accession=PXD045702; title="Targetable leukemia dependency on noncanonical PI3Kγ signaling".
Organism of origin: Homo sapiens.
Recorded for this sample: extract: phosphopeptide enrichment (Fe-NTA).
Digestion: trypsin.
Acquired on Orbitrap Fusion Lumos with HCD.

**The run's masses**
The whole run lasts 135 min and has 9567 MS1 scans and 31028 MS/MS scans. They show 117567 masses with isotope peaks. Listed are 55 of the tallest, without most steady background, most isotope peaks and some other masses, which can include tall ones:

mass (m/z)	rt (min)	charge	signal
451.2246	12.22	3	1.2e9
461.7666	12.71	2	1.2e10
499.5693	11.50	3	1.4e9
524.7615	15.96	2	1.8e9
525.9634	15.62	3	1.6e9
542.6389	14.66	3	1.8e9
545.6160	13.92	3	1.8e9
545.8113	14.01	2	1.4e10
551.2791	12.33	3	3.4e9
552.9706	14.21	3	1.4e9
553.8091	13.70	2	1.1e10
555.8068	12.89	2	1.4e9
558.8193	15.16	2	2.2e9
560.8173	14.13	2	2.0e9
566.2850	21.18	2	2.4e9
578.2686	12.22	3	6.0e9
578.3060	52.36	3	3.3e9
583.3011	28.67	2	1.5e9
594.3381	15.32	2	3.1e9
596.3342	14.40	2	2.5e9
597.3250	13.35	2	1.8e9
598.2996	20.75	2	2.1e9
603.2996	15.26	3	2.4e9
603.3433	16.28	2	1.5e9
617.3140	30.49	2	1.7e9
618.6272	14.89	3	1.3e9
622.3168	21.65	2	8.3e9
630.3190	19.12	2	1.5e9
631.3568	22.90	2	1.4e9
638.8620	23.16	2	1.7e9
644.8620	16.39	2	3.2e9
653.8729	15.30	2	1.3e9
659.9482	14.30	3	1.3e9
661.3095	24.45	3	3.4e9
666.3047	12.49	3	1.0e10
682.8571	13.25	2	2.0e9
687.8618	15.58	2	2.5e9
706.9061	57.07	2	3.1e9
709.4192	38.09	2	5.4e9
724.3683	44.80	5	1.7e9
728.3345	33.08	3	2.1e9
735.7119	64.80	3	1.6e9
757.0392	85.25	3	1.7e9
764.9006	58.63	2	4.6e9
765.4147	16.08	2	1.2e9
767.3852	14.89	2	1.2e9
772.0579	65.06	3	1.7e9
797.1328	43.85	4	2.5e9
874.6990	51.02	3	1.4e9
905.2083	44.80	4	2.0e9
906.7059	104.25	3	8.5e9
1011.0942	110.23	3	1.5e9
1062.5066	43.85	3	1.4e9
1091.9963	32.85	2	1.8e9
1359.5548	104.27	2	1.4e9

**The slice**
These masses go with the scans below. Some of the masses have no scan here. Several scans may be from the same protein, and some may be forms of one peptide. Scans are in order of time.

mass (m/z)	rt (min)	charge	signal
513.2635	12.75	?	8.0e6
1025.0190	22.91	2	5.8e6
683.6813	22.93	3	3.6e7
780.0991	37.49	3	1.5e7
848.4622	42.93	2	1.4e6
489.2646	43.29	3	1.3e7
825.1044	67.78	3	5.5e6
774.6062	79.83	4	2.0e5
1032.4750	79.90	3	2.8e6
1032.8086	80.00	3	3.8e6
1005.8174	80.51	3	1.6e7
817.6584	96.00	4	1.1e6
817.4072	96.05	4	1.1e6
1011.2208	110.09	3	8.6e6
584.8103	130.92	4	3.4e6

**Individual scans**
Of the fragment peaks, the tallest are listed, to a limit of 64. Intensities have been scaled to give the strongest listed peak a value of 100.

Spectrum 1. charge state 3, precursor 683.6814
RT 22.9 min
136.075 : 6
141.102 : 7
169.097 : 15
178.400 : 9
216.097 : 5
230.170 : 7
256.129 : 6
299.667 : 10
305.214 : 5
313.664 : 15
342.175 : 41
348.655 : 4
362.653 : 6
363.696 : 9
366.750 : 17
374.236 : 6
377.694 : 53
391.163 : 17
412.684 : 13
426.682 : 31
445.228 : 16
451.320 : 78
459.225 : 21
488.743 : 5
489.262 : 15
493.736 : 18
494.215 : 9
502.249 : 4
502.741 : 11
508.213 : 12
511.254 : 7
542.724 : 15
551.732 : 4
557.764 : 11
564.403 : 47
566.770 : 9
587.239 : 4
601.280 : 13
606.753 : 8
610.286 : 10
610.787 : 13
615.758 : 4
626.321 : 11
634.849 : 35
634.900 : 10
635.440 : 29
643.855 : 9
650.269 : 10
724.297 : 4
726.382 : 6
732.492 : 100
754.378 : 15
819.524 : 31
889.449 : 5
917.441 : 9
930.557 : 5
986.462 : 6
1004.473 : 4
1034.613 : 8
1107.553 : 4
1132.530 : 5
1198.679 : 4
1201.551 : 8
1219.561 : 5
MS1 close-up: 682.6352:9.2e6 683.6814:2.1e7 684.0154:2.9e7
Sequences that fit:
1. [TMTpro]-S[Phospho]DHGAYSQSPAIK[TMTpro] [near certain]
Source protein: DDB1- and CUL4-associated factor 1 (DCAF1, Q9Y4B6)
Labelled peaks:
732.492,y4+
451.320,y1+
377.694,b5-H3PO4++
564.403,y2+
342.175,b4-H3PO4++
819.524,y5+
426.682,b5++
635.440,y3+
459.225,b6-H3PO4++
391.163,b4++
366.750,y4++
489.262,b2-H3PO4+
313.664,b3-H3PO4++
542.724,b7-H2O++
169.097,PA internal
754.378,b5-H3PO4+
610.787,b9-H3PO4++ isotope
508.213,b6++
626.321,b3-H3PO4+
502.741,b7-H3PO4++
650.269,b9-H2O++
610.286,b9-H3PO4++
566.770,b8-H3PO4++
917.441,b6-H3PO4+
1034.613,y7+
606.753,b8-H2O++
141.102,PA-CO internal
362.653,b3++
136.075,imm. Y
256.129,SPA internal
216.097,SQ internal
930.557,y6-NH3+
305.214,whole tag
1219.561,b9-H3PO4+
1132.530,b8-H3PO4+
724.297,b3+
1004.473,b7-H3PO4+
551.732,b7++
587.239,b2+
615.758,b8++

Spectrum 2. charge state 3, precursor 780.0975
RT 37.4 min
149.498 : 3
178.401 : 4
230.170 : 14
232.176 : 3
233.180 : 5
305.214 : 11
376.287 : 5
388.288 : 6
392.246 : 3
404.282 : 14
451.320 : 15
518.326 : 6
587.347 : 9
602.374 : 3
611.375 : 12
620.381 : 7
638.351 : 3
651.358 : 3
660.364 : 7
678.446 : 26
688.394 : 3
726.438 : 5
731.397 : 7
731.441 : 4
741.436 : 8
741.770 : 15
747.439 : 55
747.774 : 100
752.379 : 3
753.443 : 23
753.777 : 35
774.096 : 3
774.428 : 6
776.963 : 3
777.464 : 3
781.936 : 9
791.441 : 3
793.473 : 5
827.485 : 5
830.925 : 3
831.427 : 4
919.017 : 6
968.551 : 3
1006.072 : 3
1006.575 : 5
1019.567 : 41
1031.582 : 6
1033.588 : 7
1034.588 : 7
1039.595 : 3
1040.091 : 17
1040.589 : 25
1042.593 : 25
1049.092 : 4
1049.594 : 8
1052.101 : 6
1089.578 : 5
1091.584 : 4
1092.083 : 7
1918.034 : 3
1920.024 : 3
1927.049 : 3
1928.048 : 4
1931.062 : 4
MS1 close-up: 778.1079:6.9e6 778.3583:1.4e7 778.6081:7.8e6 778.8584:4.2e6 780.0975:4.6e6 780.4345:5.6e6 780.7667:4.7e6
Sequences that fit:
1. [TMTpro]-VNS[Phospho]TTK[TMTpro]PEDGGLK[TMTpro] [near certain]
Source protein: DDB1- and CUL4-associated factor 1 (DCAF1, Q9Y4B6)
Labelled peaks:
747.774,p-H3PO4+++ isotope
747.439,p-H3PO4+++
1019.567,y7+
678.446,y4+
451.320,y1+
404.282,b1+
611.375,b6-H3PO4++
305.214,whole tag
587.347,b3-H3PO4+
781.936,b9-H3PO4++
660.364,b6++
919.017,y12-H3PO4++
518.326,b2+
774.428,p-NH3+++
793.473,y5+
376.287,a1+
827.485,y10++
726.438,y8++
831.427,b9++ isotope
774.096,p-H2O+++
688.394,b4-H3PO4+
777.464,y9++ isotope
830.925,b9++
651.358,b6-H2O++
776.963,y9++

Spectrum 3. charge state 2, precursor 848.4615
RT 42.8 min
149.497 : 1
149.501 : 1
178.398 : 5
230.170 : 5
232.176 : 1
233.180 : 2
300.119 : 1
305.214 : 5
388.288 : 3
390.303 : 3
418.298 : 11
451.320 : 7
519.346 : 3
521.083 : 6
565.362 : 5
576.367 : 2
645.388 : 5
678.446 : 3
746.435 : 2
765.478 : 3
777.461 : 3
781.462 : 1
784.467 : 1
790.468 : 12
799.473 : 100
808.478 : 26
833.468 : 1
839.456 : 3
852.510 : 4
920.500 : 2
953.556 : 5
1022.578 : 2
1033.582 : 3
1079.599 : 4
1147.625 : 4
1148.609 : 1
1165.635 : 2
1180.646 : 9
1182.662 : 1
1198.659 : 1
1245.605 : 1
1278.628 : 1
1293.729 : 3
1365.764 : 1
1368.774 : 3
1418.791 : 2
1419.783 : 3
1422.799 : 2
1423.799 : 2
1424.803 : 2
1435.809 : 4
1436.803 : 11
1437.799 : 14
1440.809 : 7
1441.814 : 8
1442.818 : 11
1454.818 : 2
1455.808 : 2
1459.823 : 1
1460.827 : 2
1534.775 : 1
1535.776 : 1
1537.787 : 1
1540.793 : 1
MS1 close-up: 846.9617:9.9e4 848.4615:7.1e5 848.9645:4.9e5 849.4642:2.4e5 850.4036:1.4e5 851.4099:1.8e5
Sequences that fit:
1. [TMTpro]-LTGS[Phospho]TSSLNK[TMTpro] [near certain]
Source protein: Isoform 2 of Exocyst complex component 1 (EXOC1, Q9NV70-2) (or a close relative)
Labelled peaks:
799.473,p-H3PO4++
418.298,b1+
1180.646,y9-H3PO4+
451.320,y1+
565.362,y2+
645.388,b4-H3PO4+
305.214,whole tag
953.556,y6+
1079.599,y8-H3PO4+
1147.625,b9-H3PO4+
852.510,y5+
390.303,a1+
765.478,y4+
519.346,b2+
678.446,y3+
839.456,p-H2O++
1033.582,b8-H3PO4+
1022.578,y7-H3PO4+
920.500,b7-H3PO4+
746.435,b5-H3PO4+
576.367,b3+
833.468,b6-H3PO4+
1245.605,b9+
1278.628,y9+

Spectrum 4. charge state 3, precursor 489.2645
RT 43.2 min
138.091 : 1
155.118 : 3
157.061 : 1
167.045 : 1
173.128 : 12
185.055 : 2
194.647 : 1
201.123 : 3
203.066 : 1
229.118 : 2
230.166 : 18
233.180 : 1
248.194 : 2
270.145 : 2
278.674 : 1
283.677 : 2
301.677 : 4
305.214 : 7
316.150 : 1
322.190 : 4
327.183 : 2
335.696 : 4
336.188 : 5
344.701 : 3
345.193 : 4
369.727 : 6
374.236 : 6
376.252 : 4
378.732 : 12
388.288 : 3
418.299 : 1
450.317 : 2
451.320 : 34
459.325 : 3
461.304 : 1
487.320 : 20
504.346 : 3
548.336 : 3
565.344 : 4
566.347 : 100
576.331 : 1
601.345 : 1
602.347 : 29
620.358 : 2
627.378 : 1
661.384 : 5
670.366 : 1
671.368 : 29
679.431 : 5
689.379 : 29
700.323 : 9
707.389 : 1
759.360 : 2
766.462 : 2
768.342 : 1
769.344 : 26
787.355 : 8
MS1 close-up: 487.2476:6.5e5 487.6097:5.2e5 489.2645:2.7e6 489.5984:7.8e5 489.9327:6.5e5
Sequences that fit:
1. [TMTpro]-S[Phospho]LDSIDK[TMTpro] [very likely]
2. [TMTpro]-S[Phospho]LDSLDK[TMTpro] [long shot]
I/L variants: identical fragment masses.
Source protein: Protein furry homolog-like (FRYL, O94915) (or a close relative)
Labelled peaks, assuming the first:
566.347,y2+
451.320,y1+
602.347,b3-H3PO4+
689.379,b4-H3PO4+
769.344,b4-H2O+
487.320,b2-H3PO4+
173.128,SI-CO internal
700.323,b3+
787.355,b4+
305.214,whole tag
679.431,y3+
548.336,y2-H2O+
201.123,SI internal
229.118,LD internal
766.462,y4+
283.677,y2++
759.360,a4+
185.055,DS-H2O internal
203.066,DS internal
316.150,LDS internal

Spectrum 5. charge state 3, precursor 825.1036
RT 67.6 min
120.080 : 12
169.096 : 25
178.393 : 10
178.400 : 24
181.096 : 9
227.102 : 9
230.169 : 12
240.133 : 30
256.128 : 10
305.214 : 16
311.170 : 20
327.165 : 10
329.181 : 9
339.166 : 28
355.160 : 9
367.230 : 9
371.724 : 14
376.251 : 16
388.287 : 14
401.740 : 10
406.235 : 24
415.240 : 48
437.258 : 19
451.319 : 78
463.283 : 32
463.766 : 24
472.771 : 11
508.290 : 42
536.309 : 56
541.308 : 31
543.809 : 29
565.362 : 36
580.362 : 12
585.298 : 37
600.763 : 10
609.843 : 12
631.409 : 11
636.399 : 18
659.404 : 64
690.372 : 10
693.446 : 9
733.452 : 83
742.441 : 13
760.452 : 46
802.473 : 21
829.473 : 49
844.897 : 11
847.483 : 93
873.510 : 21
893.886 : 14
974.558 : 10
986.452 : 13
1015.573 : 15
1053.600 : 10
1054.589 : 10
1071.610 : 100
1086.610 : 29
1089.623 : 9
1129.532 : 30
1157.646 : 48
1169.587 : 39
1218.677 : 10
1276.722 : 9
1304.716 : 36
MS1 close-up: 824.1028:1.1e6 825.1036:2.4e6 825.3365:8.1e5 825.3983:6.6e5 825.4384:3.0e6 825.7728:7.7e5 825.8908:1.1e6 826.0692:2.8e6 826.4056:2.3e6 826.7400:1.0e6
Sequences that fit:
1. [TMTpro]-ASPVTSPAAAFPTAS[Phospho]PANK[TMTpro] [near certain]
Source protein: Bromodomain adjacent to zinc finger domain protein 2A (BAZ2A, Q9UIF9)
Labelled peaks:
1071.610,y8-H3PO4+
847.483,b6+
733.452,y4+
451.319,y1+
659.404,b4+
536.309,y8-H3PO4++
829.473,b6-H2O+
1157.646,b10+
760.452,b5+
1169.587,y8+
585.298,y8++
1304.716,b11+
565.362,y2+
463.283,b2+
240.133,PAA internal
1086.610,b9+
169.096,PA internal
802.473,y5-H3PO4+
873.510,y6-H3PO4+
311.170,PAAA internal
437.258,y6-H3PO4++
636.399,y3+
305.214,whole tag
376.251,b1+
1015.573,b8+
742.441,b5-H2O+
120.080,imm. F
609.843,y9-H3PO4++
631.409,a4+
256.128,SPA internal
1218.677,y9-H3PO4+
974.558,y7-H3PO4+
327.165,SPAA internal
401.740,y5-H3PO4++
367.230,y4++
1276.722,a11+

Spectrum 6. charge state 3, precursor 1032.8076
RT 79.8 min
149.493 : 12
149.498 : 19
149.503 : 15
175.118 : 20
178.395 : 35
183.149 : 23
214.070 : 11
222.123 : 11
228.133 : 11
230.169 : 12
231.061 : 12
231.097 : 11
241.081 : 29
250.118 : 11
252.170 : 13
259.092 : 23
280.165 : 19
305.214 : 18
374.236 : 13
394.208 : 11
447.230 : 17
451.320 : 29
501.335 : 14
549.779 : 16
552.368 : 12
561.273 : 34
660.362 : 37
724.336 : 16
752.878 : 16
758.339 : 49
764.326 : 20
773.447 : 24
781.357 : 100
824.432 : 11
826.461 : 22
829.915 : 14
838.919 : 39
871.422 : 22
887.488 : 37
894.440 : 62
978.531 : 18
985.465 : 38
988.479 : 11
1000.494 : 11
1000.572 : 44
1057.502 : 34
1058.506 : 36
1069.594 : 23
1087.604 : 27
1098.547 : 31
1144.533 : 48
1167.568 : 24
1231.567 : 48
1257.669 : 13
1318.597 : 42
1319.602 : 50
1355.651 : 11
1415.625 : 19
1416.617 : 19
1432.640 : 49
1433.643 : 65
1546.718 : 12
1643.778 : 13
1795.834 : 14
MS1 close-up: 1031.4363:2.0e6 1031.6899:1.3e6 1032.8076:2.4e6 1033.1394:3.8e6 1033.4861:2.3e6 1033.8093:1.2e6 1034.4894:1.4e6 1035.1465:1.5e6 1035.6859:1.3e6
Sequences that fit:
1. [TMTpro]-S[Phospho]TGQLNLSTS[Phospho]PINSSSYLGYNSNAR at M+1 [likely]
2. [TMTpro]-ST[Phospho]GQLNLSTS[Phospho]PINSSSYLGYNSNAR at M+1 [long shot]
3. [TMTpro]-S[Phospho]TGQLNLST[Phospho]SPINSSSYLGYNSNAR at M+1 [long shot]
Localization is not certain.
Source protein: Protein furry homolog-like (FRYL, O94915)
Labelled peaks, assuming the first:
781.357,y7+
1433.643,y13+ isotope
894.440,y8+
1319.602,y12+ isotope
1432.640,y13+
758.339,b4+
1231.567,y11+
1144.533,y10+
1000.572,b7-H3PO4+
1318.597,y12+
985.465,b6+
887.488,b6-H3PO4+
660.362,b4-H3PO4+
1058.506,y9+ isotope
561.273,y5+
1057.502,y9+
1098.547,b7+
1087.604,b8-H3PO4+
773.447,b5-H3PO4+
1167.568,b8-H2O+
871.422,b5+
764.326,y7-NH3+
175.118,y1+
1416.617,y13-NH3+ isotope
1415.625,y13-NH3+
305.214,whole tag
447.230,y4+
724.336,y6+
1355.651,b10-H3PO4+
228.133,LN internal

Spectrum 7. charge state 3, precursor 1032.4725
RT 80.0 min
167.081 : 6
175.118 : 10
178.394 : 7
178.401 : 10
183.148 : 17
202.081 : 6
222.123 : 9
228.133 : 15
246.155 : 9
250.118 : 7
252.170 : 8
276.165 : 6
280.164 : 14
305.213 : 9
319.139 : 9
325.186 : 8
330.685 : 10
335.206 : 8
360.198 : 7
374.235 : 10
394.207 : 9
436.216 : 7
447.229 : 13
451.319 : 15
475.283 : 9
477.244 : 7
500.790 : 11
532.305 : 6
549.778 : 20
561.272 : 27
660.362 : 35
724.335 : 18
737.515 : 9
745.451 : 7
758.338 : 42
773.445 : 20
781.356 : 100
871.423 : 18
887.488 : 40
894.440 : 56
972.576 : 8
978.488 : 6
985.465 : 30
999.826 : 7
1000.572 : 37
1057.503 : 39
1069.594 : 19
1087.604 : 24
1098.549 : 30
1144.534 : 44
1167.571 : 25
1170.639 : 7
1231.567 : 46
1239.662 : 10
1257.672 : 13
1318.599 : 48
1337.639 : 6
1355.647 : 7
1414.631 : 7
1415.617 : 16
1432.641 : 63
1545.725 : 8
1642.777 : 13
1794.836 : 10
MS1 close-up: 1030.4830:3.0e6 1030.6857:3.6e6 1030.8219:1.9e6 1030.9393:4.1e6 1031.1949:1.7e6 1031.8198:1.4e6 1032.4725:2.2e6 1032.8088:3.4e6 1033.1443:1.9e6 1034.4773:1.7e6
Sequences that fit:
1. [TMTpro]-S[Phospho]TGQLNLSTS[Phospho]PINSSSYLGYNSNAR [very likely]
2. [TMTpro]-ST[Phospho]GQLNLSTS[Phospho]PINSSSYLGYNSNAR [long shot]
Localization is not certain.
Source protein: Protein furry homolog-like (FRYL, O94915)
Labelled peaks, assuming the first:
781.356,y7+
1432.641,y13+
894.440,y8+
1318.599,y12+
1231.567,y11+
1144.534,y10+
758.338,b4+
887.488,b6-H3PO4+
1057.503,y9+
1000.572,b7-H3PO4+
660.362,b4-H3PO4+
985.465,b6+
1098.549,b7+
561.272,y5+
1167.571,b8-H2O+
1087.604,b8-H3PO4+
773.445,b5-H3PO4+
871.423,b5+
724.335,y6+
1415.617,y13-NH3+
228.133,LN internal
1642.777,y15+
447.229,y4+
175.118,y1+
305.213,whole tag
475.283,b2-H3PO4+
246.155,y2+
325.186,PIN internal
1545.725,y14+
360.198,y3+
1355.647,b10-H3PO4+
1414.631,y13-H2O+
202.081,NS internal
532.305,b3-H3PO4+

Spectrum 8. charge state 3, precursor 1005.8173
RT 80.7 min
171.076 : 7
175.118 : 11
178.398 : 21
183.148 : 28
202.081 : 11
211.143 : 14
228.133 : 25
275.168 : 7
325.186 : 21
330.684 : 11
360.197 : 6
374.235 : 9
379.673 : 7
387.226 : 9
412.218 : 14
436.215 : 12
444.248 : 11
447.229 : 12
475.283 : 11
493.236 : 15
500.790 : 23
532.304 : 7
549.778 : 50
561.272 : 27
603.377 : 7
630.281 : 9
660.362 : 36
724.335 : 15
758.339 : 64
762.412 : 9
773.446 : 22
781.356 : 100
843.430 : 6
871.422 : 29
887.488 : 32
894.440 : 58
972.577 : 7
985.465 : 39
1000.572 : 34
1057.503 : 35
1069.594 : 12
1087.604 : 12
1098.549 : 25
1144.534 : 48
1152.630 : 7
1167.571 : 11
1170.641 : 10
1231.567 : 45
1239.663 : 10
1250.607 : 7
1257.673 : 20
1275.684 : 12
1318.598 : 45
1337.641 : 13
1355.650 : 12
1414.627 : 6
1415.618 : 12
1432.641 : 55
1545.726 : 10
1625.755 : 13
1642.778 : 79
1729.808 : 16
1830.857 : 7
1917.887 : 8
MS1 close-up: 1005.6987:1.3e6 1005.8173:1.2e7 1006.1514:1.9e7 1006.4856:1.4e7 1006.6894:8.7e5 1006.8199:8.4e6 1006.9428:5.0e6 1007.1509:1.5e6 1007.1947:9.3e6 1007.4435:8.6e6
Relative to scan 7, this peptide measures about 79.97 Da lighter. Shared peaks include scan 7's y8+, y9+, y10+, y11+, y12+, y13+, y14+ and y15+.
Sequences that fit:
1. [TMTpro]-S[Phospho]TGQLNLSTSPINSSSYLGYNSNAR [very likely]
Source protein: Protein furry homolog-like (FRYL, O94915)
Labelled peaks:
781.356,y7+
1642.778,y15+
758.339,b4+
894.440,y8+
1432.641,y13+
1144.534,y10+
1318.598,y12+
1231.567,y11+
985.465,b6+
660.362,b4-H3PO4+
1057.503,y9+
1000.572,b7-H3PO4+
887.488,b6-H3PO4+
871.422,b5+
183.148,PI-CO internal
561.272,y5+
228.133,LN internal
1098.549,b7+
773.446,b5-H3PO4+
325.186,PIN internal
1729.808,y16+
724.335,y6+
412.218,SPIN internal
211.143,PI internal
1625.755,y15-NH3+
1415.618,y13-NH3+
1355.650,b10-H2O+
1275.684,b10-H3PO4+
447.229,y4+
1087.604,b8-H3PO4+
175.118,y1+
202.081,NS internal
475.283,b2-H3PO4+
1167.571,b8-H2O+
1545.726,y14+
630.281,b3+
1917.887,y18+
1830.857,y17+
532.304,b3-H3PO4+
360.197,y3+
843.430,a5+
1414.627,y13-H2O+

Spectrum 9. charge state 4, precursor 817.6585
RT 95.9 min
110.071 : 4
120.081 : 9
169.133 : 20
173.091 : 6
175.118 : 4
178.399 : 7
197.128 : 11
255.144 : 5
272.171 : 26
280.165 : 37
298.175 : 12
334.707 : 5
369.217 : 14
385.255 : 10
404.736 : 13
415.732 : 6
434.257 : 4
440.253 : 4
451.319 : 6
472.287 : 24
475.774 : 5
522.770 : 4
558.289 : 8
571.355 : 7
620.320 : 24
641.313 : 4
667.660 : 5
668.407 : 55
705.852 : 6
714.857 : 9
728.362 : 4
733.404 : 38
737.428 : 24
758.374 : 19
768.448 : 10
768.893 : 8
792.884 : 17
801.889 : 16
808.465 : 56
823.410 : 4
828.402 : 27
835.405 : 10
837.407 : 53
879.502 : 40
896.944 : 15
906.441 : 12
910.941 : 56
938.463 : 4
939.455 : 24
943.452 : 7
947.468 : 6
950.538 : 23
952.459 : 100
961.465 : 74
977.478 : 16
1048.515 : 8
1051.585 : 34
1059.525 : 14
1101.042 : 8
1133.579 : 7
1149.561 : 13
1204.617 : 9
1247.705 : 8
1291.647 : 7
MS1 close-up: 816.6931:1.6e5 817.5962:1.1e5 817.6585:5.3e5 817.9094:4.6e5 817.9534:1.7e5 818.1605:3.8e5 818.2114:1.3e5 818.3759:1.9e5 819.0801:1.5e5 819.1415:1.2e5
Sequences that fit:
1. [TMTpro]-EADLPMTAASHSSAFTPVTAAAS[Phospho]PVSLPR at M+1 [near certain]
Source protein: DDB1- and CUL4-associated factor 1 (DCAF1, Q9Y4B6)
Labelled peaks:
952.459,b16-H2O++
961.465,b16++
808.465,y8-H3PO4+
910.941,b15++
668.407,y6+
837.407,b14++
879.502,y9-H3PO4+
733.404,b4+
280.165,TPV-H2O internal
1051.585,y11-H3PO4+
828.402,b14-H2O++
272.171,y2+
737.428,y7-H3PO4+
620.320,b3+
472.287,y4+
950.538,y10-H3PO4+
169.133,PV-CO internal
758.374,b12++
792.884,b13-H2O++
801.889,b13++
977.478,y9+
369.217,y7-H3PO4++
1059.525,b18++
1149.561,y11+
404.736,y8-H3PO4++
298.175,TPV internal
906.441,y8+
197.128,PV internal
835.405,y7+
385.255,y3+
714.857,b11++
1204.617,b9+
120.081,imm. F
1048.515,y10+
1247.705,y13-H3PO4+
1101.042,b19-H2O++
1291.647,b10+
571.355,y5+
1133.579,b8+
705.852,b11-H2O++
173.091,TA internal
255.144,y2-NH3+
475.774,y10-H3PO4++
334.707,y6++
110.071,imm. H
440.253,y9-H3PO4++
175.118,y1+
434.257,b1+

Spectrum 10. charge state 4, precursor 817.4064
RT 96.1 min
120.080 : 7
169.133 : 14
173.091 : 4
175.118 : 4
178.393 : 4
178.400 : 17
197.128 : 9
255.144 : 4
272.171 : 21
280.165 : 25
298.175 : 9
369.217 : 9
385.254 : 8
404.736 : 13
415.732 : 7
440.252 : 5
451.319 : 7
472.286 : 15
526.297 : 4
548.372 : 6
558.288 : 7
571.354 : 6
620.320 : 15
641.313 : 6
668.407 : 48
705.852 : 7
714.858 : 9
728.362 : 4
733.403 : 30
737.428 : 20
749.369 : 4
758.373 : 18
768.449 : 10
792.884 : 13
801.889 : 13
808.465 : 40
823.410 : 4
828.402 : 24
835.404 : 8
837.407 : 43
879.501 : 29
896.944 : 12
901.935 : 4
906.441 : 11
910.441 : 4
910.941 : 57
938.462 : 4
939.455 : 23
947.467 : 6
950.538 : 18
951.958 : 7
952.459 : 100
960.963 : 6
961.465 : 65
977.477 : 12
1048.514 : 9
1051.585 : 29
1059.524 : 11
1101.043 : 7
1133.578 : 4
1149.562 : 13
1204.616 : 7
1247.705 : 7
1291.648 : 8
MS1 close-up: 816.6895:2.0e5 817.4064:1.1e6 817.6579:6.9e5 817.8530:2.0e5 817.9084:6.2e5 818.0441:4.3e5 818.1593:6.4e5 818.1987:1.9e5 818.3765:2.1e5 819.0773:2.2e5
Sequences that fit:
1. [TMTpro]-EADLPMTAASHSSAFTPVTAAAS[Phospho]PVSLPR [near certain]
Source protein: DDB1- and CUL4-associated factor 1 (DCAF1, Q9Y4B6)
Labelled peaks:
952.459,b16-H2O++
961.465,b16++
910.941,b15++
668.407,y6+
837.407,b14++
808.465,y8-H3PO4+
733.403,b4+
879.501,y9-H3PO4+
1051.585,y11-H3PO4+
280.165,TPV-H2O internal
828.402,b14-H2O++
272.171,y2+
737.428,y7-H3PO4+
950.538,y10-H3PO4+
758.373,b12++
472.286,y4+
620.320,b3+
169.133,PV-CO internal
792.884,b13-H2O++
801.889,b13++
1149.562,y11+
404.736,y8-H3PO4++
977.477,y9+
1059.524,b18++
906.441,y8+
298.175,TPV internal
714.858,b11++
197.128,PV internal
369.217,y7-H3PO4++
1048.514,y10+
1291.648,b10+
385.254,y3+
835.404,y7+
1101.043,b19-H2O++
705.852,b11-H2O++
120.080,imm. F
1204.616,b9+
1247.705,y13-H3PO4+
571.354,y5+
440.252,y9-H3PO4++
901.935,b15-H2O++
749.369,b12-H2O++
173.091,TA internal
175.118,y1+
1133.578,b8+
526.297,y11-H3PO4++
255.144,y2-NH3+

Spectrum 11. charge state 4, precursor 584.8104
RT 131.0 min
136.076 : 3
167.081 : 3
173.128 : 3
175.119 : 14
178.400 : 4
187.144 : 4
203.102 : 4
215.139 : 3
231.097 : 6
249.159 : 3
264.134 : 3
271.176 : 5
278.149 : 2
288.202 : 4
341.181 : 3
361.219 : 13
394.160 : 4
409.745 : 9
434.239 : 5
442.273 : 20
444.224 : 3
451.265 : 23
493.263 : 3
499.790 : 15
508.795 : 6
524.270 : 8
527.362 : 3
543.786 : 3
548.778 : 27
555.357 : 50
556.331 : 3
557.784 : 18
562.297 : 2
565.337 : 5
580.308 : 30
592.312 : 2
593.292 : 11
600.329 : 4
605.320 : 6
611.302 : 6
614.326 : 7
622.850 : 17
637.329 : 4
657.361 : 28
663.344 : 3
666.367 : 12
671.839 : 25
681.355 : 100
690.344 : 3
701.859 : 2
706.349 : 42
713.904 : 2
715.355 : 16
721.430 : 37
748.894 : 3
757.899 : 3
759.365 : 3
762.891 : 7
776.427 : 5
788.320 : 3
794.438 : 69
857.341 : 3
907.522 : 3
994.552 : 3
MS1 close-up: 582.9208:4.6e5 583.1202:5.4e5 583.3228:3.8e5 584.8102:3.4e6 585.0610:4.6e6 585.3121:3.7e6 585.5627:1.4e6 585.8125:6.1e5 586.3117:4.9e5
Sequences that fit:
1. [TMTpro]-HLPS[Phospho]PPTLDSIITEYLR [near certain]
Source protein: DDB1- and CUL4-associated factor 1 (DCAF1, Q9Y4B6)
Labelled peaks:
681.355,y5+
794.438,y6+
555.357,b2+
706.349,b10-H2O++
721.430,b4-H3PO4+
580.308,y4+
548.778,b7-H2O++
671.839,b9++
451.265,y3+
442.273,b1+
557.784,b7++
622.850,b9-H3PO4++
715.355,b10++
175.119,y1+
361.219,b4-H3PO4++
666.367,b10-H3PO4++
409.745,b5-H3PO4++
524.270,PPTLD internal
614.326,b8++
762.891,b11-H2O++
605.320,b8-H2O++
611.302,PPTLDS internal
508.795,b7-H3PO4++
231.097,TE internal
776.427,y6-H2O+
565.337,b8-H3PO4++
271.176,y2-NH3+
434.239,y3-NH3+
394.160,TEY internal
203.102,TE-CO internal
288.202,y2+
187.144,TL-CO internal
215.139,TL internal
663.344,y5-H2O+
907.522,y7+
994.552,y8+
527.362,a2+
136.076,imm. Y
341.181,y5++
562.297,y4-H2O+

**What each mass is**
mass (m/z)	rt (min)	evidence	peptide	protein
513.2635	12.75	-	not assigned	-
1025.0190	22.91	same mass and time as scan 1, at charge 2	[TMTpro]-S[Phospho]DHGAYSQSPAIK[TMTpro]	DCAF1
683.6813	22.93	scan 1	[TMTpro]-S[Phospho]DHGAYSQSPAIK[TMTpro]	DCAF1
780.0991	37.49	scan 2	[TMTpro]-VNS[Phospho]TTK[TMTpro]PEDGGLK[TMTpro]	DCAF1
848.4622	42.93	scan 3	[TMTpro]-LTGS[Phospho]TSSLNK[TMTpro]	EXOC1 (or a close relative)
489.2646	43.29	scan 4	[TMTpro]-S[Phospho]LDSIDK[TMTpro]	FRYL (or a close relative)
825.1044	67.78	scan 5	[TMTpro]-ASPVTSPAAAFPTAS[Phospho]PANK[TMTpro]	BAZ2A
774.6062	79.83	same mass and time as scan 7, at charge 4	[TMTpro]-S[Phospho]TGQLNLSTS[Phospho]PINSSSYLGYNSNAR (site uncertain)	FRYL
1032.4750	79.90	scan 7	[TMTpro]-S[Phospho]TGQLNLSTS[Phospho]PINSSSYLGYNSNAR (site uncertain)	FRYL
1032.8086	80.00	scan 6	[TMTpro]-S[Phospho]TGQLNLSTS[Phospho]PINSSSYLGYNSNAR at M+1 (site uncertain)	FRYL
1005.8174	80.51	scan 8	[TMTpro]-S[Phospho]TGQLNLSTSPINSSSYLGYNSNAR	FRYL
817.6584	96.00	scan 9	[TMTpro]-EADLPMTAASHSSAFTPVTAAAS[Phospho]PVSLPR at M+1	DCAF1
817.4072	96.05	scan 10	[TMTpro]-EADLPMTAASHSSAFTPVTAAAS[Phospho]PVSLPR	DCAF1
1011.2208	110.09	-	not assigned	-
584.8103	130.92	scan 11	[TMTpro]-HLPS[Phospho]PPTLDSIITEYLR	DCAF1

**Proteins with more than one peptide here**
- Scans 1, 2, 9, 10 and 11: 4 peptides of DDB1- and CUL4-associated factor 1 (DCAF1, Q9Y4B6). These scans cover residues 253-265, 873-901, 979-991 and 997-1013 of its 1507 residues.
- Scans 4, 6, 7 and 8: 2 peptides of Protein furry homolog-like (FRYL, O94915). These scans cover residues 1914-1938 and 2454-2460 of its 3013 residues. 1 of the peptides could also come from a close relative.